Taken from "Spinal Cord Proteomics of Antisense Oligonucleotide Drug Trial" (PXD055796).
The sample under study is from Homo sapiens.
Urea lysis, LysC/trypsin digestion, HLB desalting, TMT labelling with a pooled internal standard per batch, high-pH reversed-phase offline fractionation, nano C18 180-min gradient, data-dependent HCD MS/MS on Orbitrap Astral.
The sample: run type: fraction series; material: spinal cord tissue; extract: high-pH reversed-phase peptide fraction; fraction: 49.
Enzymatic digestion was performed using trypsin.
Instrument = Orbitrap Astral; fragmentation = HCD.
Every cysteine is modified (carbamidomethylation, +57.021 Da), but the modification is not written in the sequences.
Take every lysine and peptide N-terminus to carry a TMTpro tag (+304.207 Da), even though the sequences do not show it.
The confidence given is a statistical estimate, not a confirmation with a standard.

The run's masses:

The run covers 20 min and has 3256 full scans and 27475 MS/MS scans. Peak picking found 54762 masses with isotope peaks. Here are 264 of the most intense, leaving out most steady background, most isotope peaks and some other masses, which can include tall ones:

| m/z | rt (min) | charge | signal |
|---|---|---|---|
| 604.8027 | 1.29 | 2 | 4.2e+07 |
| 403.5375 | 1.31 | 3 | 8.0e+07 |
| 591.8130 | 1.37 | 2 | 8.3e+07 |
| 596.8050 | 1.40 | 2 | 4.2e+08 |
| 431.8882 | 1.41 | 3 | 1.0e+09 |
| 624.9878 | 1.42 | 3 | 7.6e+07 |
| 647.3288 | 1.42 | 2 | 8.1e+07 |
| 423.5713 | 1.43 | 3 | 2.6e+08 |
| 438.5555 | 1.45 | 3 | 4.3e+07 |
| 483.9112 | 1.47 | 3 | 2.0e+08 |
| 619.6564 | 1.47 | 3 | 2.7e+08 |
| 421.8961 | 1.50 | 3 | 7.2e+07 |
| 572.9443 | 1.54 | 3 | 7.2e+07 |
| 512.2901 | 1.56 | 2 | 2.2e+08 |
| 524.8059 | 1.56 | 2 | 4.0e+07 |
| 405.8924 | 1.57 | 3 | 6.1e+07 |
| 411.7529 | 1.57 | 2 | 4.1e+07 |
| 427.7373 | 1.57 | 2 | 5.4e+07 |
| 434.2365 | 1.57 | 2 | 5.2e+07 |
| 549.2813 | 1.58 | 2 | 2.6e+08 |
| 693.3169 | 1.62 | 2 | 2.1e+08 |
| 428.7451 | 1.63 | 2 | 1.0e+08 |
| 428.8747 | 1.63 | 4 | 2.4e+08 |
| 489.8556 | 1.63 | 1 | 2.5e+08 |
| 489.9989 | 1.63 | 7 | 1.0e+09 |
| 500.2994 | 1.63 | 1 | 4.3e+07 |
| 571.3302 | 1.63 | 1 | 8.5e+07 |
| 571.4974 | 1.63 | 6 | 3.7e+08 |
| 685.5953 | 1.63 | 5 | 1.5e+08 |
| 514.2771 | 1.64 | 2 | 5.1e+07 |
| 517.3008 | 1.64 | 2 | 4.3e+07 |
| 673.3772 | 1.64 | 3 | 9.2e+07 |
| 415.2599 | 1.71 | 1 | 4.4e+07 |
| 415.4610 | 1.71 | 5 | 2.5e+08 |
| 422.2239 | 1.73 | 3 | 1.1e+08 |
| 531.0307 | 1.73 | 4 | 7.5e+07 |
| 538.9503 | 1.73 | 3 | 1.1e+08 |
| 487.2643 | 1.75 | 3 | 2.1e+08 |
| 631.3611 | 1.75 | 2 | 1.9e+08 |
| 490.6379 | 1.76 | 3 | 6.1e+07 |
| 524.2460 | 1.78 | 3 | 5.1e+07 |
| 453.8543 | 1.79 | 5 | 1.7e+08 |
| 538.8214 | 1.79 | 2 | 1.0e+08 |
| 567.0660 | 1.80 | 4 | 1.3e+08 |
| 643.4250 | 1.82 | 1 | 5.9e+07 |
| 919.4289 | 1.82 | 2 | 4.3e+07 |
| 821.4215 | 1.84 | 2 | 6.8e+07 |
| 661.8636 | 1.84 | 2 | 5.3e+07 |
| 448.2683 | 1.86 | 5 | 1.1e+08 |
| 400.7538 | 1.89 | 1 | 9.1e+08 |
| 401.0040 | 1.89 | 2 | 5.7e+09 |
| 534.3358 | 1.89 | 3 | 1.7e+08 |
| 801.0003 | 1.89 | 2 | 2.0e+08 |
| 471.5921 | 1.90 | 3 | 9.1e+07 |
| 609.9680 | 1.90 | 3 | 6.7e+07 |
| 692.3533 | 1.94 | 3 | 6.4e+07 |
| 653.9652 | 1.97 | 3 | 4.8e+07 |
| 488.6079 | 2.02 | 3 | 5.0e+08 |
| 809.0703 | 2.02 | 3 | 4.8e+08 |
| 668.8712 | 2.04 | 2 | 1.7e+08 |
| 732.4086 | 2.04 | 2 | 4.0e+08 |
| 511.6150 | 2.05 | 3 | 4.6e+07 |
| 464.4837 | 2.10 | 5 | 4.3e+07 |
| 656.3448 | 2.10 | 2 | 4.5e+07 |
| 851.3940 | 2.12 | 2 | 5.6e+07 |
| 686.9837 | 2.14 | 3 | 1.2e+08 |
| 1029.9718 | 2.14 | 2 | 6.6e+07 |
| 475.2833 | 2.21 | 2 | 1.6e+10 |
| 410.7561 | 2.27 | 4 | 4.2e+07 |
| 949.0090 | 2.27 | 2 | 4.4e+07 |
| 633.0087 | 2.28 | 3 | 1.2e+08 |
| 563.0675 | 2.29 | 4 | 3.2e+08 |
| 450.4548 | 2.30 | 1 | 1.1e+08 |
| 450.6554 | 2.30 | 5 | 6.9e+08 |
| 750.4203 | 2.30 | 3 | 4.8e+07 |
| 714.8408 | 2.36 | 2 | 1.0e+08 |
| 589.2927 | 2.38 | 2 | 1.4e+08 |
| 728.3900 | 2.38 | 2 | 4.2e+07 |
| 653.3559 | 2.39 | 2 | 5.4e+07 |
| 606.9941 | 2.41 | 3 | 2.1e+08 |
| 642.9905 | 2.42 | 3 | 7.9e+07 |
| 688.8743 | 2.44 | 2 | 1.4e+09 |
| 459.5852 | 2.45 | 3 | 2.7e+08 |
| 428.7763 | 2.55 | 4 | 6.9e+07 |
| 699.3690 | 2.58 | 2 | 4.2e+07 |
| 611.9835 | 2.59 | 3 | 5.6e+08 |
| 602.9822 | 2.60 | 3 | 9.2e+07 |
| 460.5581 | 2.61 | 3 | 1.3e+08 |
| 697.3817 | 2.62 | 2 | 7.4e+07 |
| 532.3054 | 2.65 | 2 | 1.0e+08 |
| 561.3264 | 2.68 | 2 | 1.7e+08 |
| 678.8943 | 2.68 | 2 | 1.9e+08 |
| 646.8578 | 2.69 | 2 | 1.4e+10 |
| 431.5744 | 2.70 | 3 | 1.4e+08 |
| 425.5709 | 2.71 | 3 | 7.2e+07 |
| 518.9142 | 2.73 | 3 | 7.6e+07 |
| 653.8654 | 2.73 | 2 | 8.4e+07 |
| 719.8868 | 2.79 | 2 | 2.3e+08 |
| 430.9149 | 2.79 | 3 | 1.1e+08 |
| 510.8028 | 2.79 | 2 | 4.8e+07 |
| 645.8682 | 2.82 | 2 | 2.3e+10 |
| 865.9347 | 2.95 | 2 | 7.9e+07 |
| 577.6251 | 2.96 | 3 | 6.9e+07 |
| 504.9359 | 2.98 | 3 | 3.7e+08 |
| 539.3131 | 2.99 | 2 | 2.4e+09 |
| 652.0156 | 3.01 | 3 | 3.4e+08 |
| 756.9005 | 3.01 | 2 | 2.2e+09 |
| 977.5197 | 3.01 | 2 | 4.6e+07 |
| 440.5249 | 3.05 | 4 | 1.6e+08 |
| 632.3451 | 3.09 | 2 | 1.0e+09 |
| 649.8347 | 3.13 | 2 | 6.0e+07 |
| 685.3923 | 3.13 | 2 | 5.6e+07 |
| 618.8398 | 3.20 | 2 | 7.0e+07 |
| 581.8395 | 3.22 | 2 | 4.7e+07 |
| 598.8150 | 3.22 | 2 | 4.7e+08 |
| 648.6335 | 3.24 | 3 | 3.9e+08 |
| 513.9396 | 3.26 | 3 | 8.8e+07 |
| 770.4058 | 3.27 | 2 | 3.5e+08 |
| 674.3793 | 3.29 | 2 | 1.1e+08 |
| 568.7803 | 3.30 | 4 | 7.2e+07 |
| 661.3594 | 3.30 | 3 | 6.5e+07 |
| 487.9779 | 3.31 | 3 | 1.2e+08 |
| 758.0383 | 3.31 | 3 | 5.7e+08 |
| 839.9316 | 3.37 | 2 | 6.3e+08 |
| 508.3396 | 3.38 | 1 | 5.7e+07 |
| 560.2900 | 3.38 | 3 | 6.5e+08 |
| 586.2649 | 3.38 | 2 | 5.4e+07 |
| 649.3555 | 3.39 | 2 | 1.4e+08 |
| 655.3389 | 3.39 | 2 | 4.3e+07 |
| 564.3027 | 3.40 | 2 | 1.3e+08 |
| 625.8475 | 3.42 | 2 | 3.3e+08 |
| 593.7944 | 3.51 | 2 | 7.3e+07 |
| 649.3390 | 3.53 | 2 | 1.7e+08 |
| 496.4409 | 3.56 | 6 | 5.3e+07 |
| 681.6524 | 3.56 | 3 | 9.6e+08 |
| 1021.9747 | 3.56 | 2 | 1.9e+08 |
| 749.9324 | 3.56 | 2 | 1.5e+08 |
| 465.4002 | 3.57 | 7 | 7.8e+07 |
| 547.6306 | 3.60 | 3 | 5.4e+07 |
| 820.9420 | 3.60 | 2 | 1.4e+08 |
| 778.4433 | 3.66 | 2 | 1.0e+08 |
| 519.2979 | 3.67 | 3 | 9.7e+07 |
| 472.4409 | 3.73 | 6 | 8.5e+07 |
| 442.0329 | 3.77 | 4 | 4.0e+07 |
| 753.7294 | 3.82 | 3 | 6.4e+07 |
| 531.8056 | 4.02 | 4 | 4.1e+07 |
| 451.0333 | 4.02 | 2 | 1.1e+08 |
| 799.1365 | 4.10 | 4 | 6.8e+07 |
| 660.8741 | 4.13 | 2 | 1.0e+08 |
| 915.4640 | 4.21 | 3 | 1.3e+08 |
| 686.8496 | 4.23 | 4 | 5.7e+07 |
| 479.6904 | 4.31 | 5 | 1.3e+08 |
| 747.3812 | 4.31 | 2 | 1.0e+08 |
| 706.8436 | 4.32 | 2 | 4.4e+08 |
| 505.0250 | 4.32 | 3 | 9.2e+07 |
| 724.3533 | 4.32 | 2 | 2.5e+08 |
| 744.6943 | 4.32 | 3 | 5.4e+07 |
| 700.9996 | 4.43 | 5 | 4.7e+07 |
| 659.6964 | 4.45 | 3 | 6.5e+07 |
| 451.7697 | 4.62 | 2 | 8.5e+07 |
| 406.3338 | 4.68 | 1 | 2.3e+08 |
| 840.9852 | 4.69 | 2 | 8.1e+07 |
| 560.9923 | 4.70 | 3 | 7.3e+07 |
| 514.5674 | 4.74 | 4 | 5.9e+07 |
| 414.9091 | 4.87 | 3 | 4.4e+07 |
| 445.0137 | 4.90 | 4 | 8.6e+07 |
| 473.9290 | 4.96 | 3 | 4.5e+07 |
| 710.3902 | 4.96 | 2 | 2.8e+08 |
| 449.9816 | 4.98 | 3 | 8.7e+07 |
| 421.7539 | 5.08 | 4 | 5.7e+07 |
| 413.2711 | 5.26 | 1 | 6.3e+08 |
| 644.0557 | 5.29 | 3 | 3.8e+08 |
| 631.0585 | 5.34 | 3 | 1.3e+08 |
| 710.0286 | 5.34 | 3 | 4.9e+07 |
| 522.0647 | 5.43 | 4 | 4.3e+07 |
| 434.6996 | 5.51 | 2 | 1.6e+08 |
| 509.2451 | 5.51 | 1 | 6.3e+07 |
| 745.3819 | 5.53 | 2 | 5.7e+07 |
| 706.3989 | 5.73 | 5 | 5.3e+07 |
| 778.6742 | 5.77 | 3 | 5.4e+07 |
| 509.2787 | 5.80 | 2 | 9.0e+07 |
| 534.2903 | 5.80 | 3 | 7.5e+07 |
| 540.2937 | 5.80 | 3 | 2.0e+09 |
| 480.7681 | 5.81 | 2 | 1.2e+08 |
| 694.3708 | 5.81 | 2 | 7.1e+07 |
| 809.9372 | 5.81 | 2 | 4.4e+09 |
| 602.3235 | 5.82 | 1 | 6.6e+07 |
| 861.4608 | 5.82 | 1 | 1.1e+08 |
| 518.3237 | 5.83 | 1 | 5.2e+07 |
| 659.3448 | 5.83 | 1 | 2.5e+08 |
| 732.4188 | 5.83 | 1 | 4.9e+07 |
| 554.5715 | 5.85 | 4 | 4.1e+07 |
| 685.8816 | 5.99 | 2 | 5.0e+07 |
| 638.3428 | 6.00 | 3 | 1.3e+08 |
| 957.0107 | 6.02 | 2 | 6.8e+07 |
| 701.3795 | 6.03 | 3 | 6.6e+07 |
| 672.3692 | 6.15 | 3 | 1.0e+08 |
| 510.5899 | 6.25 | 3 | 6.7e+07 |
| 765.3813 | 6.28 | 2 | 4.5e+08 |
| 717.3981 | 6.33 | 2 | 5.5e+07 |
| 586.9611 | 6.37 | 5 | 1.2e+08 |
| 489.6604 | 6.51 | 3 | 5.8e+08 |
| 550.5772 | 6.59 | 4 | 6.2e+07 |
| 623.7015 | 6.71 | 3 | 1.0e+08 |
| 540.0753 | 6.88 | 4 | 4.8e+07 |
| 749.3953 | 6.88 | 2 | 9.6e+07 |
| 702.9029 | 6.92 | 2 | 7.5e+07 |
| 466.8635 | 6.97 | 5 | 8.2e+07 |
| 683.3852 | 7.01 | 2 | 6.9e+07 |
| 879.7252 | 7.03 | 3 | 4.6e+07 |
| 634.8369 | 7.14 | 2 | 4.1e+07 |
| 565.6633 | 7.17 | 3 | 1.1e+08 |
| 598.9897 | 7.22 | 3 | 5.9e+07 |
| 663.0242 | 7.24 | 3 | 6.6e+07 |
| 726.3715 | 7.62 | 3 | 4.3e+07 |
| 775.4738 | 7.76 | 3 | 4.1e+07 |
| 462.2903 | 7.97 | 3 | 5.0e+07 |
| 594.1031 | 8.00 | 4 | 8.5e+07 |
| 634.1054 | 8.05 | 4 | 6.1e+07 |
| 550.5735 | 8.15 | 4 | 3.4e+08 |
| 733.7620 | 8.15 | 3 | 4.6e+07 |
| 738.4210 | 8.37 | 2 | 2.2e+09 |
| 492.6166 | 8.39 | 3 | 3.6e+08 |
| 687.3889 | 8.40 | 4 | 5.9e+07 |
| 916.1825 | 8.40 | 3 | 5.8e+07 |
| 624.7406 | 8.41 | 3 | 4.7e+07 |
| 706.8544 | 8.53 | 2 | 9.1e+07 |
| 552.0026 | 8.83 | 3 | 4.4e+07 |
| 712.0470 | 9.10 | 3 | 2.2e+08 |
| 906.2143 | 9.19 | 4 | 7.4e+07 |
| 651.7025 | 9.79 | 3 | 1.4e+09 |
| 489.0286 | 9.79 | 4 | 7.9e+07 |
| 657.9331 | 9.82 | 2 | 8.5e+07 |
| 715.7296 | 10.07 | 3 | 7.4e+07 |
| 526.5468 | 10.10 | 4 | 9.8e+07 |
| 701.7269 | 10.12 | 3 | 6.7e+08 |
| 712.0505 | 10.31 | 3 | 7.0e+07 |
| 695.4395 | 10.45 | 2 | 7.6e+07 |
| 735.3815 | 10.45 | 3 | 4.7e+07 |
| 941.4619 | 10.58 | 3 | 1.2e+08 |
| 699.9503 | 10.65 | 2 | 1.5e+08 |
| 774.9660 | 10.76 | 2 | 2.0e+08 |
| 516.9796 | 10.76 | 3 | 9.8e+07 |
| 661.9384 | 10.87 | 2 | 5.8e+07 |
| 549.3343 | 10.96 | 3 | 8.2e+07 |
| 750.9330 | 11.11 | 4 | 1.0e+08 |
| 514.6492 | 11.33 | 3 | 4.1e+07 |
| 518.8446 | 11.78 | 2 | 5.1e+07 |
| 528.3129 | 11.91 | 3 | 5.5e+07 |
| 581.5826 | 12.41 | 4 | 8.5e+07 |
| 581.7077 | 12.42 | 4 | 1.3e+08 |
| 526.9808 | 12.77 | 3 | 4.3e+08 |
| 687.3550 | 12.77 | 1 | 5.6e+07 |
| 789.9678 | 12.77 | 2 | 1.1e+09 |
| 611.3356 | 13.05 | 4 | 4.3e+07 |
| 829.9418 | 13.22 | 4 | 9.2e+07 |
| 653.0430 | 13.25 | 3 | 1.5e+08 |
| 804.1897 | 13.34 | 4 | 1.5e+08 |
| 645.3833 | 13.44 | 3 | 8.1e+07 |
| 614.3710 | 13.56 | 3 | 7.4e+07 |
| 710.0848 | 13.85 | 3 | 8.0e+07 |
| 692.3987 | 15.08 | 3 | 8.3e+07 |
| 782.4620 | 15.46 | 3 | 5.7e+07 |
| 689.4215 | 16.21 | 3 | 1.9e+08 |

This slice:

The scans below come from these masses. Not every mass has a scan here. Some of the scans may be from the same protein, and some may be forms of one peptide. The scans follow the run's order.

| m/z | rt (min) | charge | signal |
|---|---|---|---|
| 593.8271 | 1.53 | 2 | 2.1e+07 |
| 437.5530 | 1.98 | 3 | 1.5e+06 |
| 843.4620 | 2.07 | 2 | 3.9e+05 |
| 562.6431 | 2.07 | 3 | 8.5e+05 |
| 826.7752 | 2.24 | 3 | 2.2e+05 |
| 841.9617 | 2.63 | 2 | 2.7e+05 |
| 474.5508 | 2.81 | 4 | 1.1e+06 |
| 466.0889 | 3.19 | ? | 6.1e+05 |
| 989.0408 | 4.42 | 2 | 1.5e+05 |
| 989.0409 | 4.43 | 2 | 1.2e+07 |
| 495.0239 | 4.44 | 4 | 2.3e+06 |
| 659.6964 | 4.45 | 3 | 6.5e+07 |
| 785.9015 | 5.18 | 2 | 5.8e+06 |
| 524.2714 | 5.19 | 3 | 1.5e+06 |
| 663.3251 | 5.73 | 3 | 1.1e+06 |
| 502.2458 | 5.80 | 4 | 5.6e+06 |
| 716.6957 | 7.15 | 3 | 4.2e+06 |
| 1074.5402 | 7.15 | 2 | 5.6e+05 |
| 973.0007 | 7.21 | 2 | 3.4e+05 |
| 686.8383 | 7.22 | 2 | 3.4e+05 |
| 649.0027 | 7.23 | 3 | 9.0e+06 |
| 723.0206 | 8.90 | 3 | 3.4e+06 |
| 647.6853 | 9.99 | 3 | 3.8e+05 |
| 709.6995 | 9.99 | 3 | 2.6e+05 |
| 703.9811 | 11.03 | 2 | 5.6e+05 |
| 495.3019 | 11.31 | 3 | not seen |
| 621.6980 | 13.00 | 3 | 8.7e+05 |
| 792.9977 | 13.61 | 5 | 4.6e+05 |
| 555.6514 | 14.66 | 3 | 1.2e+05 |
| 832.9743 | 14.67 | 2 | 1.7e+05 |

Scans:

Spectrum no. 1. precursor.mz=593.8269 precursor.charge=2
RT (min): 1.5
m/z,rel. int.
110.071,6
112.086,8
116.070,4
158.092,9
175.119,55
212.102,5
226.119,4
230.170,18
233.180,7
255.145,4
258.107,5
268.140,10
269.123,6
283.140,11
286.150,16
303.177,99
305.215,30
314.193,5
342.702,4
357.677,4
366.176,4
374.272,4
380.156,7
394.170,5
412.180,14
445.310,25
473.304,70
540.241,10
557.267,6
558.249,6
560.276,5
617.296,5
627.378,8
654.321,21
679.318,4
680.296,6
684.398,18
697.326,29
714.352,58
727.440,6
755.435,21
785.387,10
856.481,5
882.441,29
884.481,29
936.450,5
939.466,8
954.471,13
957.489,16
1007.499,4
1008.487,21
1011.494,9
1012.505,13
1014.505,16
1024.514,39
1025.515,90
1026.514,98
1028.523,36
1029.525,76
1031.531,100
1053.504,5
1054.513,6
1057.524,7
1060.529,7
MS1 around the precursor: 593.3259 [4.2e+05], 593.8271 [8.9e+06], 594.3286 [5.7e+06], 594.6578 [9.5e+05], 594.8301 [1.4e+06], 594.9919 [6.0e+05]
What each peak is: 112.086 (immonium R-NH3), 158.092 (y(1)-NH3), 175.119 (y(1)), 212.102 (internal PGG), 226.119 (internal APG), 258.107 (internal GAE), 283.140 (internal APGG), 286.150 (y(2)-NH3), 303.177 (y(2)), 305.215 (intact tag), 357.677 (y(7)²⁺), 374.272 (a(1)), 412.180 (internal PGGAE), 445.310 (a(2)), 473.304 (b(2)), 540.241 (internal PGGAEQ), 560.276 (y(5)), 617.296 (y(6)), 627.378 (b(4)), 684.398 (b(5)), 697.326 (y(7)-NH3), 714.352 (y(7)), 727.440 (a(6)), 755.435 (b(6)), 785.387 (y(8)), 856.481 (a(7)), 884.481 (b(7))
Suggested sequence: PAPGGAEQR - confident
Source protein: Endonuclease domain-containing 1 protein (ENDOD1, O94919)

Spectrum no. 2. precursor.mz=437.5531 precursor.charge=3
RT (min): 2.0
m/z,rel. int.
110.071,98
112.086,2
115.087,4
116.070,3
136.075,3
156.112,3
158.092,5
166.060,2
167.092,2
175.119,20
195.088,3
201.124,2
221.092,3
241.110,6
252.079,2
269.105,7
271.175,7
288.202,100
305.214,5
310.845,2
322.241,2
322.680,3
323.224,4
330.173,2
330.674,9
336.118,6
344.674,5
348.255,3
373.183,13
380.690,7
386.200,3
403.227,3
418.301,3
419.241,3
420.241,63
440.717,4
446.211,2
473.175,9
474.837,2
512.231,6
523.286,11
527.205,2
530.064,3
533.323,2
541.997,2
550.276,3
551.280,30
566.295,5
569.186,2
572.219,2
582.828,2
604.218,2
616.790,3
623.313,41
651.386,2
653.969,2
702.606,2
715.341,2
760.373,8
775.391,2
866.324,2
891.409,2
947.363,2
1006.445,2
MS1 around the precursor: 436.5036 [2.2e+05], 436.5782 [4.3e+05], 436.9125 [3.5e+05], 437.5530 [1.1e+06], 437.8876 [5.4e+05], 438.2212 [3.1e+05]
What each peak is: 110.071 (immonium H), 112.086 (immonium R-NH3), 136.075 (immonium Y), 158.092 (y(1)-NH3), 167.092 (internal HG-CO), 175.119 (y(1)), 195.088 (internal HG), 221.092 (internal GY), 241.110 (internal MH-CO), 269.105 (internal MH), 271.175 (y(2)-NH3), 288.202 (y(2)), 305.214 (intact tag), 336.118 (internal GYD), 344.674 (b(3)²⁺), 373.183 (b(4)²⁺), 380.690 (y(6)²⁺), 386.200 (y(3)-NH3), 403.227 (y(3)), 420.241 (b(1)), 446.211 (y(7)²⁺), 473.175 (internal HGYD), 512.231 (b(6)²⁺), 523.286 (a(2)), 551.280 (b(2)), 566.295 (y(4)), 623.313 (y(5)), 760.373 (y(6)), 891.409 (y(7))
Suggested sequence: DMHGYDIR - confident
Source protein: Sarcosine dehydrogenase, mitochondrial (SARDH, Q9UL12)

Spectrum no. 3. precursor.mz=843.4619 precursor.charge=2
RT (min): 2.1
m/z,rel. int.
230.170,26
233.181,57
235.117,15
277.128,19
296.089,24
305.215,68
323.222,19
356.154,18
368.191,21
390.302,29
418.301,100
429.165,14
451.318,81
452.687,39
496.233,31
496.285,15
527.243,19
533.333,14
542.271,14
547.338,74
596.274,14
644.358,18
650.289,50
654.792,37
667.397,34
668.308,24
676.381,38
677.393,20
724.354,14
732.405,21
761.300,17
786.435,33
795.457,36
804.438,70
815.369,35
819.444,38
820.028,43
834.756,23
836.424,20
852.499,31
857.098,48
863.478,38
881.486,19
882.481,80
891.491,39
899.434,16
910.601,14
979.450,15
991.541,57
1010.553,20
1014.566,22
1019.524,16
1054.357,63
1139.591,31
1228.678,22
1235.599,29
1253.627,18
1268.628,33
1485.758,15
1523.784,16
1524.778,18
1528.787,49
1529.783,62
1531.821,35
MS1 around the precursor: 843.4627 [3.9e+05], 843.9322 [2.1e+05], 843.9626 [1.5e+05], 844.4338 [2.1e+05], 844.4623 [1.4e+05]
What each peak is: 305.215 (intact tag), 390.302 (a(1)), 418.301 (b(1)), 451.318 (y(1)), 547.338 (b(2)), 667.397 (y(3)), 676.381 (b(3)), 786.435 (b(4)-H2O), 795.457 (y(4)), 804.438 (b(4)), 863.478 (a(5)), 882.481 (y(5)), 891.491 (b(5)), 991.541 (a(6)), 1010.553 (y(6)), 1019.524 (b(6)), 1139.591 (y(7)), 1235.599 (b(8)), 1268.628 (y(8))
Suggested sequence: IEEQSQSEK - confident
Source protein: Ceramide transfer protein (CERT1, Q9Y5P4)

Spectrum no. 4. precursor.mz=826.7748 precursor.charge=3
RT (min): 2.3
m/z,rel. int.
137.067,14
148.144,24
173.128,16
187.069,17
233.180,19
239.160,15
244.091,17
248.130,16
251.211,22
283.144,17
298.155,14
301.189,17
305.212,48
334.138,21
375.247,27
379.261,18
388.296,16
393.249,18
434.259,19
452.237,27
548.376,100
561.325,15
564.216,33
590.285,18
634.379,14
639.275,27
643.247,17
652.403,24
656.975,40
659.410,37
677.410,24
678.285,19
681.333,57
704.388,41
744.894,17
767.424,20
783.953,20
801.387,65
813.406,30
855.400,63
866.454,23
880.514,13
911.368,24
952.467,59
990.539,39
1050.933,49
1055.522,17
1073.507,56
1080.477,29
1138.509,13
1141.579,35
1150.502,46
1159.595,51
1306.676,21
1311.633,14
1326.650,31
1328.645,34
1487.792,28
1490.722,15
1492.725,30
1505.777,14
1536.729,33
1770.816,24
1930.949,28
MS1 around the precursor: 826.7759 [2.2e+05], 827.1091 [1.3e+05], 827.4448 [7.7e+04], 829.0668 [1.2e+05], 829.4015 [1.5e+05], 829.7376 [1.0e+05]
What each peak is: 305.212 (intact tag), 434.259 (b(1)), 548.376 (y(2)), 659.410 (y(3)-H2O), 677.410 (y(3)), 744.894 (b(8)²⁺), 783.953 (y(9)²⁺), 855.400 (b(4)), 990.539 (y(6)), 1930.949 (b(12))
Suggested sequence: EEYEGSGKPESEPK - fairly confident
Source protein: Rho guanine nucleotide exchange factor 40 (ARHGEF40, Q8TER5)

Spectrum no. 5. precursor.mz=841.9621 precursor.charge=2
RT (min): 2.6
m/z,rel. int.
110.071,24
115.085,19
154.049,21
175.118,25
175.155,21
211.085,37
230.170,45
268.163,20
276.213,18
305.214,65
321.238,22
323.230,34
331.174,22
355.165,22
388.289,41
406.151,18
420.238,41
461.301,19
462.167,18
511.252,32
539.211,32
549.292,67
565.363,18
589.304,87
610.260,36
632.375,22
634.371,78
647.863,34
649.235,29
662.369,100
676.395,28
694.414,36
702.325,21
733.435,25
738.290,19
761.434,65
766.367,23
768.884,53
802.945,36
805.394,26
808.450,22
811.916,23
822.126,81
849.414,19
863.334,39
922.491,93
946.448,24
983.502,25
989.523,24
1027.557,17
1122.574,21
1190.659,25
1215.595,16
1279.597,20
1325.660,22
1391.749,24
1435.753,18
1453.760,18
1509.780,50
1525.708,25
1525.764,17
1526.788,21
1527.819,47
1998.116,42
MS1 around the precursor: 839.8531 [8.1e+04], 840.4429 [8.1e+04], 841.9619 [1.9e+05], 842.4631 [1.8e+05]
What each peak is: 305.214 (intact tag), 420.238 (b(1)), 565.363 (y(2)), 634.371 (a(3)), 662.369 (b(3)), 676.395 (y(3)-H2O), 761.434 (b(4)), 808.450 (y(4)), 922.491 (y(5)), 989.523 (b(6))
Suggested sequence: DEIVNNENK - confident
Source protein: Protein disulfide-isomerase A3 (PDIA3, P30101)

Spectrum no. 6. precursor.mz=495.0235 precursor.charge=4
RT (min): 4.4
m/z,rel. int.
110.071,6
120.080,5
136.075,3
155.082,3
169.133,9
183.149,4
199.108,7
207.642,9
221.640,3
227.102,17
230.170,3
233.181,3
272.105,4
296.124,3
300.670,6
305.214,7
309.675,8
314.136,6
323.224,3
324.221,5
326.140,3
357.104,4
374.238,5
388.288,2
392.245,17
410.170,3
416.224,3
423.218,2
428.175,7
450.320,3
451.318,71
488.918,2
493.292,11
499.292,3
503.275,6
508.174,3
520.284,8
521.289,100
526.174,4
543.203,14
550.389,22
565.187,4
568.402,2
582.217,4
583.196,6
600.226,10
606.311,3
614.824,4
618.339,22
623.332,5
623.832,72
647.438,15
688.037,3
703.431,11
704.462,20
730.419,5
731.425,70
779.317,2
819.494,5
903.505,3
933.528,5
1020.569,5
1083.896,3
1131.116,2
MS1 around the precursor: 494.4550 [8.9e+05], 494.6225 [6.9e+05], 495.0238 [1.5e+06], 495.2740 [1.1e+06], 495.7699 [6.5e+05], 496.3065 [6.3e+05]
What each peak is: 155.082 (internal GP), 199.108 (internal EP-CO), 227.102 (internal EP), 296.124 (internal PES-H2O), 305.214 (intact tag), 314.136 (internal PES), 324.221 (y(3)²⁺), 392.245 (b(1)), 428.175 (internal PESN), 451.318 (y(1)), 493.292 (a(2)), 503.275 (b(2)-H2O), 521.289 (b(2)), 543.203 (internal PESND), 550.389 (y(2)), 600.226 (internal PESNDG), 614.824 (y(9)-H2O²⁺), 618.339 (b(3)), 623.832 (y(9)²⁺), 647.438 (y(3)), 703.431 (a(4)), 704.462 (y(4)), 731.425 (b(4)), 819.494 (y(5)), 933.528 (y(6)), 1020.569 (y(7))
Suggested sequence: SEPIPESNDGPVK - confident
Source protein: Protein disulfide-isomerase A3 (PDIA3, P30101)

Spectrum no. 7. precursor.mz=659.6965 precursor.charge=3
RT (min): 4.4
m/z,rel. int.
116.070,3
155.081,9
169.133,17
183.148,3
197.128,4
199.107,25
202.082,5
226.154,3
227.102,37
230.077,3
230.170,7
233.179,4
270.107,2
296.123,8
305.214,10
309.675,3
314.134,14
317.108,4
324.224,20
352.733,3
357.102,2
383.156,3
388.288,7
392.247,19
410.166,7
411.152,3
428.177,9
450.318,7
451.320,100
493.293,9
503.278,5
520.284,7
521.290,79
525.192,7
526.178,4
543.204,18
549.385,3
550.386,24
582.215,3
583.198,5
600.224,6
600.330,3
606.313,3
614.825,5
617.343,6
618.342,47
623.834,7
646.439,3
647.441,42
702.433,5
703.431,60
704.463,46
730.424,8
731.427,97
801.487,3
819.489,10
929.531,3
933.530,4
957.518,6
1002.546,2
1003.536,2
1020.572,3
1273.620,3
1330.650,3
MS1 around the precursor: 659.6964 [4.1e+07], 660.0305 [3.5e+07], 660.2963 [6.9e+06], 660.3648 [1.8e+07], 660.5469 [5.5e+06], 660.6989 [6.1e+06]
The same neutral mass as scan 6, in a different charge state and at about the same time. Recurring here: scan 6's y(2), y(3), y(3)²⁺, y(4), y(5), y(6), y(7) and y(9)²⁺.
What each peak is: 155.081 (internal GP), 169.133 (internal PV-CO), 197.128 (internal PV), 199.107 (internal EP-CO), 202.082 (internal SN), 227.102 (internal EP), 230.077 (internal ND), 270.107 (internal DGP), 296.123 (internal PES-H2O), 305.214 (intact tag), 314.134 (internal PES), 317.108 (internal SND), 324.224 (y(3)²⁺), 352.733 (y(4)²⁺), 392.247 (b(1)), 428.177 (internal PESN), 451.320 (y(1)), 493.293 (a(2)), 503.278 (b(2)-H2O), 521.290 (b(2)), 543.204 (internal PESND), 550.386 (y(2)), 600.224 (internal PESNDG), 600.330 (b(3)-H2O), 614.825 (y(9)-H2O²⁺), 618.342 (b(3)), 623.834 (y(9)²⁺), 647.441 (y(3)), 703.431 (a(4)), 704.463 (y(4)), 731.427 (b(4)), 819.489 (y(5)), 929.531 (a(6)), 933.530 (y(6)), 957.518 (b(6)), 1002.546 (y(7)-H2O), 1003.536 (y(7)-NH3), 1020.572 (y(7)), 1273.620 (b(9)), 1330.650 (b(10))
Suggested sequence: SEPIPESNDGPVK - confident
Source protein: Protein disulfide-isomerase A3 (PDIA3, P30101)

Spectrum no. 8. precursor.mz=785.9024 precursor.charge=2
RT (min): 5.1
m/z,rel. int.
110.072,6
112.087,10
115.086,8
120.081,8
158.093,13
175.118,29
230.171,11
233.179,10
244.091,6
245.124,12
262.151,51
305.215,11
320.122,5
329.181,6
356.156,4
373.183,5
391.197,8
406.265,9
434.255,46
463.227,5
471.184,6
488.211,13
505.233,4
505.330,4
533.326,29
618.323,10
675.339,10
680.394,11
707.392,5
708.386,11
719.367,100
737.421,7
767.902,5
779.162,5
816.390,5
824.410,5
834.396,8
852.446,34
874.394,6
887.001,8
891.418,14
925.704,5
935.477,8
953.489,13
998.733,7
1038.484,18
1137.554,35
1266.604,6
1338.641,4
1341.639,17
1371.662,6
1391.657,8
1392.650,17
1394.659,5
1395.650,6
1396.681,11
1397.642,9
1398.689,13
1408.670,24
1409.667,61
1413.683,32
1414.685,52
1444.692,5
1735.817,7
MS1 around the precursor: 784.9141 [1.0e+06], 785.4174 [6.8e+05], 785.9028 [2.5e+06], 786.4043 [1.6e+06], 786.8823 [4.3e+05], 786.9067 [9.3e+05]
What each peak is: 112.087 (immonium R-NH3), 120.081 (immonium F), 158.093 (y(1)-NH3), 175.118 (y(1)), 244.091 (internal NE), 245.124 (y(2)-NH3), 262.151 (y(2)), 305.215 (intact tag), 320.122 (internal FGD), 329.181 (internal TLN), 373.183 (y(3)-H2O), 391.197 (y(3)), 406.265 (a(1)), 434.255 (b(1)), 488.211 (y(4)-NH3), 505.233 (y(4)), 505.330 (a(2)), 533.326 (b(2)), 618.323 (y(5)), 680.394 (b(3)), 719.367 (y(6)), 737.421 (b(4)), 816.390 (y(7)-H2O), 834.396 (y(7)), 852.446 (b(5)), 874.394 (y(8)-NH3), 891.418 (y(8)), 935.477 (b(6)-H2O), 953.489 (b(6)), 1038.484 (y(9)), 1137.554 (y(10)), 1396.681 (b(10))
Suggested sequence: EVFGDTLNESR - confident
Source protein: BTB/POZ domain-containing protein KCTD12 (KCTD12, Q96CX2) (or a close relative)

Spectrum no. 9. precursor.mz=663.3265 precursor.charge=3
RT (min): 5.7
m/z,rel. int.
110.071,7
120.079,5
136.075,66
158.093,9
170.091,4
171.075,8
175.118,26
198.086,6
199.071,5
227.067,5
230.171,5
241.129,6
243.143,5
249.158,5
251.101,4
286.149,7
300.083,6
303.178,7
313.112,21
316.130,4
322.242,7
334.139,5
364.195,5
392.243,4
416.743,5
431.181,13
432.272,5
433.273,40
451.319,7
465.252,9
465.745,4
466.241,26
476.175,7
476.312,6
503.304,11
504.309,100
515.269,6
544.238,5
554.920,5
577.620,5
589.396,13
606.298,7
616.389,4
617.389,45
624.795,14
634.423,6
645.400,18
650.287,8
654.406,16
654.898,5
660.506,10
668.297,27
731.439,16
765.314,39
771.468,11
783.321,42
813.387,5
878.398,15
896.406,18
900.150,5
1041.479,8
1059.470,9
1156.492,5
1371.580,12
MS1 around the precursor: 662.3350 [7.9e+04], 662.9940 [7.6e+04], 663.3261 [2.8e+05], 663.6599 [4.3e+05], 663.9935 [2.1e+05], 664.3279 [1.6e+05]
What each peak is: 136.075 (immonium Y), 158.093 (y(1)-NH3), 171.075 (internal TD[Dehydrated]-CO), 175.118 (y(1)), 199.071 (internal TD[Dehydrated]), 286.149 (y(2)-NH3), 303.178 (y(2)), 313.112 (internal NTD[Dehydrated]), 433.273 (b(1)), 466.241 (y(3)), 476.175 (internal NTD[Dehydrated]Y), 476.312 (a(2)), 504.309 (b(2)), 589.396 (a(3)), 617.389 (b(3)), 650.287 (y(5)-H2O), 668.297 (y(5)), 731.439 (b(4)), 765.314 (y(6)-H2O), 783.321 (y(6)), 878.398 (y(7)-H2O), 896.406 (y(7)), 1041.479 (y(8)-H2O), 1059.470 (y(8)), 1156.492 (y(9)), 1371.580 (y(11))
Suggested sequence: QALNTD[Dehydrated]YLDSDYQR - leaning or QALNT[Dehydrated]DYLDSDYQR - doubtful
Source protein: Endonuclease domain-containing 1 protein (ENDOD1, O94919)

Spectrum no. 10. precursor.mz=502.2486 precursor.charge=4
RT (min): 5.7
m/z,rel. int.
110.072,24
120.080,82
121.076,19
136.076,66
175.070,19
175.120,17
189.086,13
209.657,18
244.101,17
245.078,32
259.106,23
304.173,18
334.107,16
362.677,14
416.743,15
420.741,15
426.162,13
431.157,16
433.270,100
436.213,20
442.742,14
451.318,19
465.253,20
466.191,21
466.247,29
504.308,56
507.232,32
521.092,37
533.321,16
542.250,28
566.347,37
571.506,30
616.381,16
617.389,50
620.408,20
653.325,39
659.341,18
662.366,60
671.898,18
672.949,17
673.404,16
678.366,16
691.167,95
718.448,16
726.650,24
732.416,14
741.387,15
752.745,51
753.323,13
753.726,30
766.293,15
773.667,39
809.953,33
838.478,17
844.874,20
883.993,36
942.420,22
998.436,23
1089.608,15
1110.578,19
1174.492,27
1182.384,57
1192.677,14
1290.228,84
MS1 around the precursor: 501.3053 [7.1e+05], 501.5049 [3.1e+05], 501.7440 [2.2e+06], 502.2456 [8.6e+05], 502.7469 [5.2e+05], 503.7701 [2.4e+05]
What each peak is: 136.076 (immonium Y), 175.120 (y(1)), 433.270 (b(1)), 466.247 (y(3)), 504.308 (b(2)), 617.389 (b(3)), 766.293 (y(6)-NH3), 1110.578 (b(7)), 1174.492 (y(9))
Suggested sequence: QALNTDYLDSDYQR - confident
Source protein: Endonuclease domain-containing 1 protein (ENDOD1, O94919)

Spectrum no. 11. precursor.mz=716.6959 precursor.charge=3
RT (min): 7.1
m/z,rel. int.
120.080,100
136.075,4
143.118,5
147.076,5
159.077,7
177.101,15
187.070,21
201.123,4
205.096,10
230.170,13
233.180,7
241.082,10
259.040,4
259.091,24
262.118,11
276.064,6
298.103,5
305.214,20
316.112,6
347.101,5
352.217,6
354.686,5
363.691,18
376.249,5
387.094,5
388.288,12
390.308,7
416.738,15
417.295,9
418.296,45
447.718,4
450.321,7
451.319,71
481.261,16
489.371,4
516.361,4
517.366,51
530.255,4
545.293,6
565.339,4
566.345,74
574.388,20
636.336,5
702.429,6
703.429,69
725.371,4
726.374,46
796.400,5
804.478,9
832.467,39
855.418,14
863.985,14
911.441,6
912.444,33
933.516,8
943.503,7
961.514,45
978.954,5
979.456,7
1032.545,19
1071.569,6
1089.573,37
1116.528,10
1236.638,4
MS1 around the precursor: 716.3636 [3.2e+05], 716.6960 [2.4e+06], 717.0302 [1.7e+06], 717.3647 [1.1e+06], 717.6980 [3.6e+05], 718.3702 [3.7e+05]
What each peak is: 120.080 (immonium F), 159.077 (internal GE-CO), 177.101 (internal GF-CO), 187.070 (internal GE), 205.096 (internal GF), 241.082 (internal EE-H2O), 259.091 (internal EE), 262.118 (internal GFG), 276.064 (internal CD), 298.103 (internal GEE-H2O), 305.214 (intact tag), 316.112 (internal GEE), 347.101 (internal GEC), 354.686 (y(3)-H2O²⁺), 363.691 (y(3)²⁺), 418.296 (b(1)), 447.718 (y(5)-H2O²⁺), 451.319 (y(1)), 489.371 (a(2)), 517.366 (b(2)), 530.255 (y(6)²⁺), 566.345 (y(2)), 574.388 (b(3)), 703.429 (b(4)), 726.374 (y(3)), 804.478 (a(5)), 832.467 (b(5)), 855.418 (y(4)), 912.444 (y(5)), 933.516 (a(6)), 943.503 (b(6)-H2O), 961.514 (b(6)), 1032.545 (b(7)), 1071.569 (b(8)-H2O), 1089.573 (b(8)), 1116.528 (y(7)), 1236.638 (b(9))
Suggested sequence: LVGEEEAGFGECDK - confident
Source protein: Endonuclease domain-containing 1 protein (ENDOD1, O94919)

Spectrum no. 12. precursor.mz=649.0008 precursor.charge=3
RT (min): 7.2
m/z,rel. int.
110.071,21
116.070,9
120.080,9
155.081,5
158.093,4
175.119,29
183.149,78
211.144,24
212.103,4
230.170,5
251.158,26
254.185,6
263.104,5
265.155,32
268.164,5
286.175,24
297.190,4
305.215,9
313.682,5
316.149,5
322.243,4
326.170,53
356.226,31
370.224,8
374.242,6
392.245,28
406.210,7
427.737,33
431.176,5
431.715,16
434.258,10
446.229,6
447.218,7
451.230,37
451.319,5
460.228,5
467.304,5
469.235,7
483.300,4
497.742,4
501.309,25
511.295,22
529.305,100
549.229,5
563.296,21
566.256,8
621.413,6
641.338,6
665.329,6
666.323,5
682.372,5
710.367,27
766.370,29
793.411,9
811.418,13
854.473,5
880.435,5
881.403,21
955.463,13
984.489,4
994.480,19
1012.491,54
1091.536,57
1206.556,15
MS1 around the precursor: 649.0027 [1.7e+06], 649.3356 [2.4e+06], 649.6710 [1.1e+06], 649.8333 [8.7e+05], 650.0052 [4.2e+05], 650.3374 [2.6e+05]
What each peak is: 110.071 (immonium H), 120.080 (immonium F), 158.093 (y(1)-NH3), 175.119 (y(1)), 183.149 (internal PL-CO), 211.144 (internal PL), 263.104 (internal DF), 265.155 (b(2)²⁺), 305.215 (intact tag), 313.682 (b(3)²⁺), 316.149 (internal DTV), 326.170 (internal PLD), 370.224 (b(4)²⁺), 392.245 (b(1)), 427.737 (b(5)²⁺), 431.176 (internal DTVD), 451.230 (y(3)), 497.742 (y(8)²⁺), 501.309 (a(2)), 511.295 (b(2)-H2O), 529.305 (b(2)), 549.229 (y(4)-NH3), 566.256 (y(4)), 665.329 (y(5)), 766.370 (y(6)), 854.473 (b(5)), 881.403 (y(7)), 994.480 (y(8)), 1091.536 (y(9)), 1206.556 (y(10))
Suggested sequence: SHPLDPIDTVDFER - confident
Source protein: Glutamine--tRNA ligase (QARS1, P47897)

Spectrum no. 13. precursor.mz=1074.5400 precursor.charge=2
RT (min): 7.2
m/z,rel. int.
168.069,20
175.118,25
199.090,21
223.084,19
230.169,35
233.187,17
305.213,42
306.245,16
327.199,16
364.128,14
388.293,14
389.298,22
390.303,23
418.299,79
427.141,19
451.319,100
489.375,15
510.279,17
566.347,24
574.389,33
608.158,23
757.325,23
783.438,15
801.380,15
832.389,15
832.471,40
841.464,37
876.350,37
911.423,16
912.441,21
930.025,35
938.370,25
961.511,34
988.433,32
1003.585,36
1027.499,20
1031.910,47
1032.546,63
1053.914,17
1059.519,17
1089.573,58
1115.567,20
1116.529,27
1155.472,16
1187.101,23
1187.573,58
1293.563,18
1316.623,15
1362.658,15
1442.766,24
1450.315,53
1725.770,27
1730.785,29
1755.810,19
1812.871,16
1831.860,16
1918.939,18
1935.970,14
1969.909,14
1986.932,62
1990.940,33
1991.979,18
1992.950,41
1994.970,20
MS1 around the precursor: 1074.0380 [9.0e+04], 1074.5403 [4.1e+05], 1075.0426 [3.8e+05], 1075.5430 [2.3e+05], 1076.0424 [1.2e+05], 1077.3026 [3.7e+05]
Same neutral mass as scan 11, at another charge and at about the same time. Shared peaks include that scan's b(5), b(6), b(7), b(8), y(1), y(2), y(5) and y(7).
What each peak is: 305.213 (intact tag), 390.303 (a(1)), 418.299 (b(1)), 451.319 (y(1)), 489.375 (a(2)), 566.347 (y(2)), 574.389 (b(3)), 832.471 (b(5)), 912.441 (y(5)), 961.511 (b(6)), 1032.546 (b(7)), 1059.519 (y(6)), 1089.573 (b(8)), 1116.529 (y(7)), 1187.573 (y(8)), 1316.623 (y(9)), 1730.785 (y(13))
Suggested sequence: LVGEEEAGFGECDK - confident
Source protein: Endonuclease domain-containing 1 protein (ENDOD1, O94919)

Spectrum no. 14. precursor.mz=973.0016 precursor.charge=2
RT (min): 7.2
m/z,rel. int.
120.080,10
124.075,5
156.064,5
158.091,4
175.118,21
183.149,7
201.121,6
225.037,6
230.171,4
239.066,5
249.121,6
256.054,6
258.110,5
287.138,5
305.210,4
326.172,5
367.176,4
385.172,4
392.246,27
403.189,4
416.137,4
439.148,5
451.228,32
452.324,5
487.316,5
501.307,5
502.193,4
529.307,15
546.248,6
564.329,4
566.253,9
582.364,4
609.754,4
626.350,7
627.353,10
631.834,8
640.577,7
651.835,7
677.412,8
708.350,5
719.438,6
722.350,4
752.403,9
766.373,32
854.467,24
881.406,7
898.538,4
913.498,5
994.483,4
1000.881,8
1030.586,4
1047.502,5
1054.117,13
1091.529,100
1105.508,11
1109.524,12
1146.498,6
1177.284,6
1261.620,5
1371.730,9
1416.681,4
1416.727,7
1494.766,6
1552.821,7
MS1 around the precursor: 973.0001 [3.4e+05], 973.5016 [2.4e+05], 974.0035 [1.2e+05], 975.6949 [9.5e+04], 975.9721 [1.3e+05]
The same neutral mass as scan 12, in a different charge state and at about the same time. Recurring here: that scan's b(5), y(1), y(3), y(4), y(6), y(7), y(8) and y(9).
What each peak is: 120.080 (immonium F), 158.091 (y(1)-NH3), 175.118 (y(1)), 201.121 (internal TV), 287.138 (y(2)-NH3), 305.210 (intact tag), 326.172 (internal PLD), 392.246 (b(1)), 451.228 (y(3)), 501.307 (a(2)), 529.307 (b(2)), 566.253 (y(4)), 626.350 (b(3)), 631.834 (b(9)-H2O²⁺), 766.373 (y(6)), 854.467 (b(5)), 881.406 (y(7)), 994.483 (y(8)), 1091.529 (y(9)), 1416.681 (y(12)), 1494.766 (b(11))
Suggested sequence: SHPLDPIDTVDFER - confident
Source protein: Glutamine--tRNA ligase (QARS1, P47897)

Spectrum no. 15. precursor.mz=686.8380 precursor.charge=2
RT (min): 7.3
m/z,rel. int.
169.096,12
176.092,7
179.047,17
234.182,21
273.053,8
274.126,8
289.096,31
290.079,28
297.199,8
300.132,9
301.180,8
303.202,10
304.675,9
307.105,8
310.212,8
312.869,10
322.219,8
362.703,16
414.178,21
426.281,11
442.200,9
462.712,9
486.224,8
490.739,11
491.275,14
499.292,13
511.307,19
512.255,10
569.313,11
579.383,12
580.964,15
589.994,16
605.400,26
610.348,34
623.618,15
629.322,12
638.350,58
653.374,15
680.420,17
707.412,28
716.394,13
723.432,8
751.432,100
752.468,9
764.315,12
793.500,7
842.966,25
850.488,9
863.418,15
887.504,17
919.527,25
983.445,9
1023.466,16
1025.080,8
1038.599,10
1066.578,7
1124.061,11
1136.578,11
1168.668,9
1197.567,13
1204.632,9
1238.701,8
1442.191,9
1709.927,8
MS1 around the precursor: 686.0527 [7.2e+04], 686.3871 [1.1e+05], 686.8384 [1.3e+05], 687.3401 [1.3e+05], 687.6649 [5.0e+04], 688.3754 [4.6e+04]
What each peak is: 179.047 (y(1)), 289.096 (y(2)-H2O), 290.079 (y(2)-NH3), 307.105 (y(2)), 491.275 (b(2)), 610.348 (a(3)), 638.350 (b(3)), 723.432 (a(4)), 751.432 (b(4)), 850.488 (b(5)), 919.527 (b(6)-H2O), 1066.578 (b(7))
Suggested sequence: EGFIVSEQC - confident
Source protein: Plexin domain-containing protein 2 (PLXDC2, Q6UX71)

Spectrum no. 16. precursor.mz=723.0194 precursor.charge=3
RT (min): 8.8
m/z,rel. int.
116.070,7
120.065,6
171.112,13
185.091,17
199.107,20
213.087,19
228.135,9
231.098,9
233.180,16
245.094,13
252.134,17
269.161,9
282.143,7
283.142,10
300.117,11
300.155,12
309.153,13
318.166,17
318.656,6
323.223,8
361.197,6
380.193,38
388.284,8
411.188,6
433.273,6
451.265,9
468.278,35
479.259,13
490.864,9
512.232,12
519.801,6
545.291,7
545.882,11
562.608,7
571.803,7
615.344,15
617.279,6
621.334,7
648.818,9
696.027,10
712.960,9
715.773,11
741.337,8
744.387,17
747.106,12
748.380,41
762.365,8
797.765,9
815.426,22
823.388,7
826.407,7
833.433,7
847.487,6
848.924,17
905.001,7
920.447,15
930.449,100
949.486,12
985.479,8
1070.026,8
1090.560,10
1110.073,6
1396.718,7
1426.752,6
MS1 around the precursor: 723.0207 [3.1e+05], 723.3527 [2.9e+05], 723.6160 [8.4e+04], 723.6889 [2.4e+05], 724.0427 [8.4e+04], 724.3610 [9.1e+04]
What each peak is: 120.065 (y(1)), 252.134 (internal PPG), 283.142 (internal PGQ), 300.117 (internal SPD), 300.155 (y(3)-H2O), 318.166 (y(3)), 380.193 (internal PPGQ), 411.188 (internal PDPT), 468.278 (b(1)), 479.259 (internal PPGQV), 512.232 (y(5)-H2O), 615.344 (b(2)), 617.279 (y(6)), 741.337 (y(8)-H2O), 744.387 (b(3)), 815.426 (b(4)), 930.449 (b(5))
Suggested sequence: YFEADPPGQVAASPDPTT - fairly confident
Source protein: 5-hydroxymethyl-dUMP N-hydrolase (DNPH1, O43598)

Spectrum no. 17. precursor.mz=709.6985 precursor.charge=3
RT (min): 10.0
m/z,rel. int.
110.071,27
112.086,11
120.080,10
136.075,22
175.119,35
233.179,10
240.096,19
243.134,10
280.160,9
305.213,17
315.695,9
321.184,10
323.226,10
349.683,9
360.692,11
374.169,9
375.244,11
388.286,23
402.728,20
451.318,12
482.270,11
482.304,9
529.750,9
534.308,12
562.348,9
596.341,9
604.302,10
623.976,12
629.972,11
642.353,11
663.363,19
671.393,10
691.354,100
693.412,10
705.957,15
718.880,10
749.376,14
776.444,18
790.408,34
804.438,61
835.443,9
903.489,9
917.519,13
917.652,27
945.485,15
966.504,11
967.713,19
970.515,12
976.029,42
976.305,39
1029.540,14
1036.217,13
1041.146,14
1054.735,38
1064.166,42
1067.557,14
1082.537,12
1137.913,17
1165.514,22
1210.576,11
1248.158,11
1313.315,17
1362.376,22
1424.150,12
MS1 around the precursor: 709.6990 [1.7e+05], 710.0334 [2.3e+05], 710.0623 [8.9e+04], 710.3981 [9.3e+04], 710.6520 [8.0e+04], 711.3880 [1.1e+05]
What each peak is: 112.086 (immonium R-NH3), 136.075 (immonium Y), 175.119 (y(1)), 305.213 (intact tag), 604.302 (y(5)), 663.363 (a(3)), 691.354 (b(3)), 718.880 (y(12)²⁺), 776.444 (a(4)), 790.408 (y(7)), 804.438 (b(4)), 917.519 (b(5)), 1029.540 (b(6)-NH3), 1210.576 (y(10))
Suggested sequence: EQELLEQYVSTVNDR - fairly confident
Source protein: MICAL-like protein 2 (MICALL2, Q8IY33)

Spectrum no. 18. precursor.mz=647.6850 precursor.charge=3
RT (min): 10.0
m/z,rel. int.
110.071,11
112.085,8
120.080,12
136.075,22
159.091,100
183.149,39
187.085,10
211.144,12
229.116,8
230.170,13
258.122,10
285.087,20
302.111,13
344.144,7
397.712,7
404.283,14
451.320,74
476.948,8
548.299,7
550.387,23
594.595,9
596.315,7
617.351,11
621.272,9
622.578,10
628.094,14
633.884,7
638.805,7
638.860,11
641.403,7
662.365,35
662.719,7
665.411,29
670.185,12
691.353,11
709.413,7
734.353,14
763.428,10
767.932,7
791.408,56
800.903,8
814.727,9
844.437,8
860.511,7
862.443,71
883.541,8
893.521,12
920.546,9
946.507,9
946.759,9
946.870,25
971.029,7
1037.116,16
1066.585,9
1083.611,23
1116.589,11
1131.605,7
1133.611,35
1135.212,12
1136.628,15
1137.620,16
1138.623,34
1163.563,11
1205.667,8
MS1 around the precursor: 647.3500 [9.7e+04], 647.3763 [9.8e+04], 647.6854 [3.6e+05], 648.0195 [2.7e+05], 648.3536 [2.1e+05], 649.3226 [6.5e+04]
What each peak is: 159.091 (immonium W), 229.116 (internal DL), 258.122 (internal AW), 302.111 (internal WD), 344.144 (internal DLD), 404.283 (b(1)), 451.320 (y(1)), 550.387 (y(2)), 662.365 (b(3)), 665.411 (y(3)), 791.408 (b(4)), 844.437 (b(5)-H2O), 862.443 (b(5)), 893.521 (y(5)), 971.029 (prec²⁺), 1133.611 (y(7)-NH3), 1163.563 (b(7))
Suggested sequence: VEEEAWDLDVK - confident
Source protein: Rho guanine nucleotide exchange factor 40 (ARHGEF40, Q8TER5)

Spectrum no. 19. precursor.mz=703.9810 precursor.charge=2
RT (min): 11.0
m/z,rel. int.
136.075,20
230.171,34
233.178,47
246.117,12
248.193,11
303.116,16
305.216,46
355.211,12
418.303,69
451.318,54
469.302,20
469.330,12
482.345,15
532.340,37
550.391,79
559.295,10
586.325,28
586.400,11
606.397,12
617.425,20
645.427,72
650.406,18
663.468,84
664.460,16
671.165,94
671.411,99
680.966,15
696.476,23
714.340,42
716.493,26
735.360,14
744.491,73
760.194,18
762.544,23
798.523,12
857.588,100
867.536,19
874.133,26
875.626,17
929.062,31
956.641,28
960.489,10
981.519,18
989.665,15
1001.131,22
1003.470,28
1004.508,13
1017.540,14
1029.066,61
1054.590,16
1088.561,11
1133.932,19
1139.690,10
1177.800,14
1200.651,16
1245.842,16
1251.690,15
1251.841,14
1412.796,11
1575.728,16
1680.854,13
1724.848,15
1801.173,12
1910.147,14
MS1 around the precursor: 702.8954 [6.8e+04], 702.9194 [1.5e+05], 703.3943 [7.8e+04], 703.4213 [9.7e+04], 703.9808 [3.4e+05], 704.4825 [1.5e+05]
What each peak is: 305.216 (intact tag), 418.303 (b(1)), 451.318 (y(1)), 532.340 (b(2)), 550.391 (y(2)), 617.425 (a(3)), 645.427 (b(3)), 663.468 (y(3)), 716.493 (a(4)), 744.491 (b(4)), 762.544 (y(4)), 857.588 (b(5)), 875.626 (y(5)), 956.641 (b(6)), 989.665 (y(6))
Suggested sequence: LNLVIVK - confident
Source protein: Small ribosomal subunit protein eS6 (RPS6, P62753)

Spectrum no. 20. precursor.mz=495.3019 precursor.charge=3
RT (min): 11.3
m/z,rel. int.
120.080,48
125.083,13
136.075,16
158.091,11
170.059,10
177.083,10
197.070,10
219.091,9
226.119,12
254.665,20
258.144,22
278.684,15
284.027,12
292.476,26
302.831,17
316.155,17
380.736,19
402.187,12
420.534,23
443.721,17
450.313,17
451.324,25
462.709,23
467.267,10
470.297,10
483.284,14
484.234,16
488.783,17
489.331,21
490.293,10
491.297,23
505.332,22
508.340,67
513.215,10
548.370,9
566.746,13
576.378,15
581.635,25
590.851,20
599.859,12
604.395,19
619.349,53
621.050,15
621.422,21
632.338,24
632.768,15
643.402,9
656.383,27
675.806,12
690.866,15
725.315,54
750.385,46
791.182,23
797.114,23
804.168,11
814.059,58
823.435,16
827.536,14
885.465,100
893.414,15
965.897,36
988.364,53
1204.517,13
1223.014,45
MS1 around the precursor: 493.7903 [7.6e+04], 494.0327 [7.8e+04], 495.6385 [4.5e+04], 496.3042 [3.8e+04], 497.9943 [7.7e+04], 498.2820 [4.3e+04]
What each peak is: 451.324 (y(1)), 491.297 (b(1)), 508.340 (y(2)), 604.395 (y(3)-NH3), 619.349 (b(2)), 621.422 (y(3)), 750.385 (b(3))
Suggested sequence: WQMLIGK - confident
Source protein: Zinc finger CCCH-type antiviral protein 1 (ZC3HAV1, Q7Z2W4)

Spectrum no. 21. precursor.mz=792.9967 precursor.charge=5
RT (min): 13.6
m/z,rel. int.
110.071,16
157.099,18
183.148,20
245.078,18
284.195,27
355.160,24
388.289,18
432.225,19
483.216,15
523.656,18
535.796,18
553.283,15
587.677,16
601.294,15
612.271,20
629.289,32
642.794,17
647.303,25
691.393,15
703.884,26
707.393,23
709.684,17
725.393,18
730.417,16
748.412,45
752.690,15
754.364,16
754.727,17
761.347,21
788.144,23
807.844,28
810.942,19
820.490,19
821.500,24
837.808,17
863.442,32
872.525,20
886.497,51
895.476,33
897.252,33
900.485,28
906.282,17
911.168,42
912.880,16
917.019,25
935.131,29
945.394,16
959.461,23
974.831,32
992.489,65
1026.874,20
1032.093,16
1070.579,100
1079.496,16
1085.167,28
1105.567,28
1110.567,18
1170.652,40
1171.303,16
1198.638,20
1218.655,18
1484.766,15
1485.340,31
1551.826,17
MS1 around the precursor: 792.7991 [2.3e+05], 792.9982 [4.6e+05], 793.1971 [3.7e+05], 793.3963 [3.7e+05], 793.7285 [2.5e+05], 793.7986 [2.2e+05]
What each peak is: 355.160 (internal PEQ), 483.216 (internal PEQQ), 535.796 (y(10)²⁺), 647.303 (internal PLGYSE), 691.393 (b(4)), 748.412 (b(5)), 863.442 (b(6)), 886.497 (y(8)), 992.489 (b(7)), 1070.579 (y(10)), 1105.567 (b(8)), 1198.638 (y(12)), 1218.655 (b(9)), 1484.766 (y(16))
Suggested sequence: EGSLGDELLPLGYSEPEQQEGASAGAPSPTLELASR as its M+1 isotope - fairly confident
Source protein: BTB/POZ domain-containing protein KCTD12 (KCTD12, Q96CX2)

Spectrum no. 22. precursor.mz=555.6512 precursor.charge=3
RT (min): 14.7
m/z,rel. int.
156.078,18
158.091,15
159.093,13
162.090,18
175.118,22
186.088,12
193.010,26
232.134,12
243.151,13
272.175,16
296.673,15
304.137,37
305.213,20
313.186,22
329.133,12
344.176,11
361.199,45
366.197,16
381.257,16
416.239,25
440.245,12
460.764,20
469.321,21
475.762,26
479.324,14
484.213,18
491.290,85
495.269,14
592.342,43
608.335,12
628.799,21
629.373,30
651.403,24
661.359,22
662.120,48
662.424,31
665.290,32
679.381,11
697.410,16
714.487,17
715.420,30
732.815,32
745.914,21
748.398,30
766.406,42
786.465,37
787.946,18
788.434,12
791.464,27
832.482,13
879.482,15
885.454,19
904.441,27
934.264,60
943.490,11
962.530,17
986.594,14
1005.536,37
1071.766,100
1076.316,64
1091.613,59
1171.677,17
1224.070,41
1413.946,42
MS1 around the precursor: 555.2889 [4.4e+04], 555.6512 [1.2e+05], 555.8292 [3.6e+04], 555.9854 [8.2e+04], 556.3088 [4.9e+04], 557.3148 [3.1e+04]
What each peak is: 158.091 (y(1)-NH3), 159.093 (immonium W), 175.118 (y(1)), 305.213 (intact tag), 313.186 (internal IAQ), 344.176 (y(2)-NH3), 361.199 (y(2)), 491.290 (b(1)), 592.342 (b(2)), 661.359 (b(3)-H2O), 679.381 (b(3)), 715.420 (y(5)), 748.398 (b(4)-H2O), 766.406 (b(4)), 786.465 (y(6)), 879.482 (b(5)), 986.594 (y(8))
Suggested sequence: WTSSIAQLLWR - confident
Source protein: Rho guanine nucleotide exchange factor 40 (ARHGEF40, Q8TER5)

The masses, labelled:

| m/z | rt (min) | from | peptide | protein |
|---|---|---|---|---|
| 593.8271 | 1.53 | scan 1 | PAPGGAEQR | ENDOD1 |
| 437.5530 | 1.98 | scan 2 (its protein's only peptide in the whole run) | DMHGYDIR | SARDH (rests on one peptide) |
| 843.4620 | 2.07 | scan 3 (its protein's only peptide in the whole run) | IEEQSQSEK | CERT1 (rests on one peptide) |
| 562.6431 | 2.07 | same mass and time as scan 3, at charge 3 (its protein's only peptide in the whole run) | IEEQSQSEK | CERT1 (rests on one peptide) |
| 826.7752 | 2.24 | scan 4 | EEYEGSGKPESEPK | ARHGEF40 |
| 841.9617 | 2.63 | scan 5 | DEIVNNENK | PDIA3 |
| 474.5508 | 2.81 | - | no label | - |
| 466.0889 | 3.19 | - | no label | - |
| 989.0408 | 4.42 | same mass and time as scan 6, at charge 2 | SEPIPESNDGPVK | PDIA3 |
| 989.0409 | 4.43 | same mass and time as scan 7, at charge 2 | SEPIPESNDGPVK | PDIA3 |
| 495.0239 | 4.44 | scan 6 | SEPIPESNDGPVK | PDIA3 |
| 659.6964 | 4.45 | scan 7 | SEPIPESNDGPVK | PDIA3 |
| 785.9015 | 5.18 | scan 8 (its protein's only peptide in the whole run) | EVFGDTLNESR | KCTD12 (or a close relative) (rests on one peptide) |
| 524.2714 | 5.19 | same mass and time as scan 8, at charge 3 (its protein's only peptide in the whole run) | EVFGDTLNESR | KCTD12 (or a close relative) (rests on one peptide) |
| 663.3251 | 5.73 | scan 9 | QALNTD[Dehydrated]YLDSDYQR (site uncertain) | ENDOD1 |
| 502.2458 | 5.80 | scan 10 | QALNTDYLDSDYQR | ENDOD1 |
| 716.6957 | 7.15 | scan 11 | LVGEEEAGFGECDK | ENDOD1 |
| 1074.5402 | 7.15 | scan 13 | LVGEEEAGFGECDK | ENDOD1 |
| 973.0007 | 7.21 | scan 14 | SHPLDPIDTVDFER | QARS1 |
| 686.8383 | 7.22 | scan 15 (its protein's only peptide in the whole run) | EGFIVSEQC | PLXDC2 (rests on one peptide) |
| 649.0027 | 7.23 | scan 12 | SHPLDPIDTVDFER | QARS1 |
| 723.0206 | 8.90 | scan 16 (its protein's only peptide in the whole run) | YFEADPPGQVAASPDPTT | DNPH1 (rests on one peptide) |
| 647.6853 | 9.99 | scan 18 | VEEEAWDLDVK | ARHGEF40 |
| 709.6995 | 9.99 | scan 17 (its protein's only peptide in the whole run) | EQELLEQYVSTVNDR | MICALL2 (rests on one peptide) |
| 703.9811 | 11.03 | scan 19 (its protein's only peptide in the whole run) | LNLVIVK | RPS6 (rests on one peptide) |
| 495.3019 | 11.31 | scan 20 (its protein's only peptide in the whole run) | WQMLIGK | ZC3HAV1 (rests on one peptide) |
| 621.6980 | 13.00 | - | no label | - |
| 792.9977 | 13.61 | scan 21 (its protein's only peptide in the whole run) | EGSLGDELLPLGYSEPEQQEGASAGAPSPTLELASR as its M+1 isotope | KCTD12 (rests on one peptide) |
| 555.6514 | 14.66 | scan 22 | WTSSIAQLLWR | ARHGEF40 |
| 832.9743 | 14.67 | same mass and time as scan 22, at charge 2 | WTSSIAQLLWR | ARHGEF40 |

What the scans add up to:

- Scans 1, 9, 10, 11 and 13: 3 peptides of Endonuclease domain-containing 1 protein (ENDOD1, O94919). These scans cover residues 23-36, 86-94 and 128-141 of its 500 residues.
- Scans 4, 18 and 22: 3 peptides of Rho guanine nucleotide exchange factor 40 (ARHGEF40, Q8TER5). These scans cover residues 433-446, 1363-1373 and 1448-1458 of its 1519 residues.
- Scans 5, 6 and 7: 2 peptides of Protein disulfide-isomerase A3 (PDIA3, P30101). These scans cover residues 367-379 and 387-395 of its 505 residues.
- Scans 8 and 21: 2 peptides of BTB/POZ domain-containing protein KCTD12 (KCTD12, Q96CX2). These scans cover residues 149-184 and 247-257 of its 325 residues. 1 of the peptides could also come from a close relative.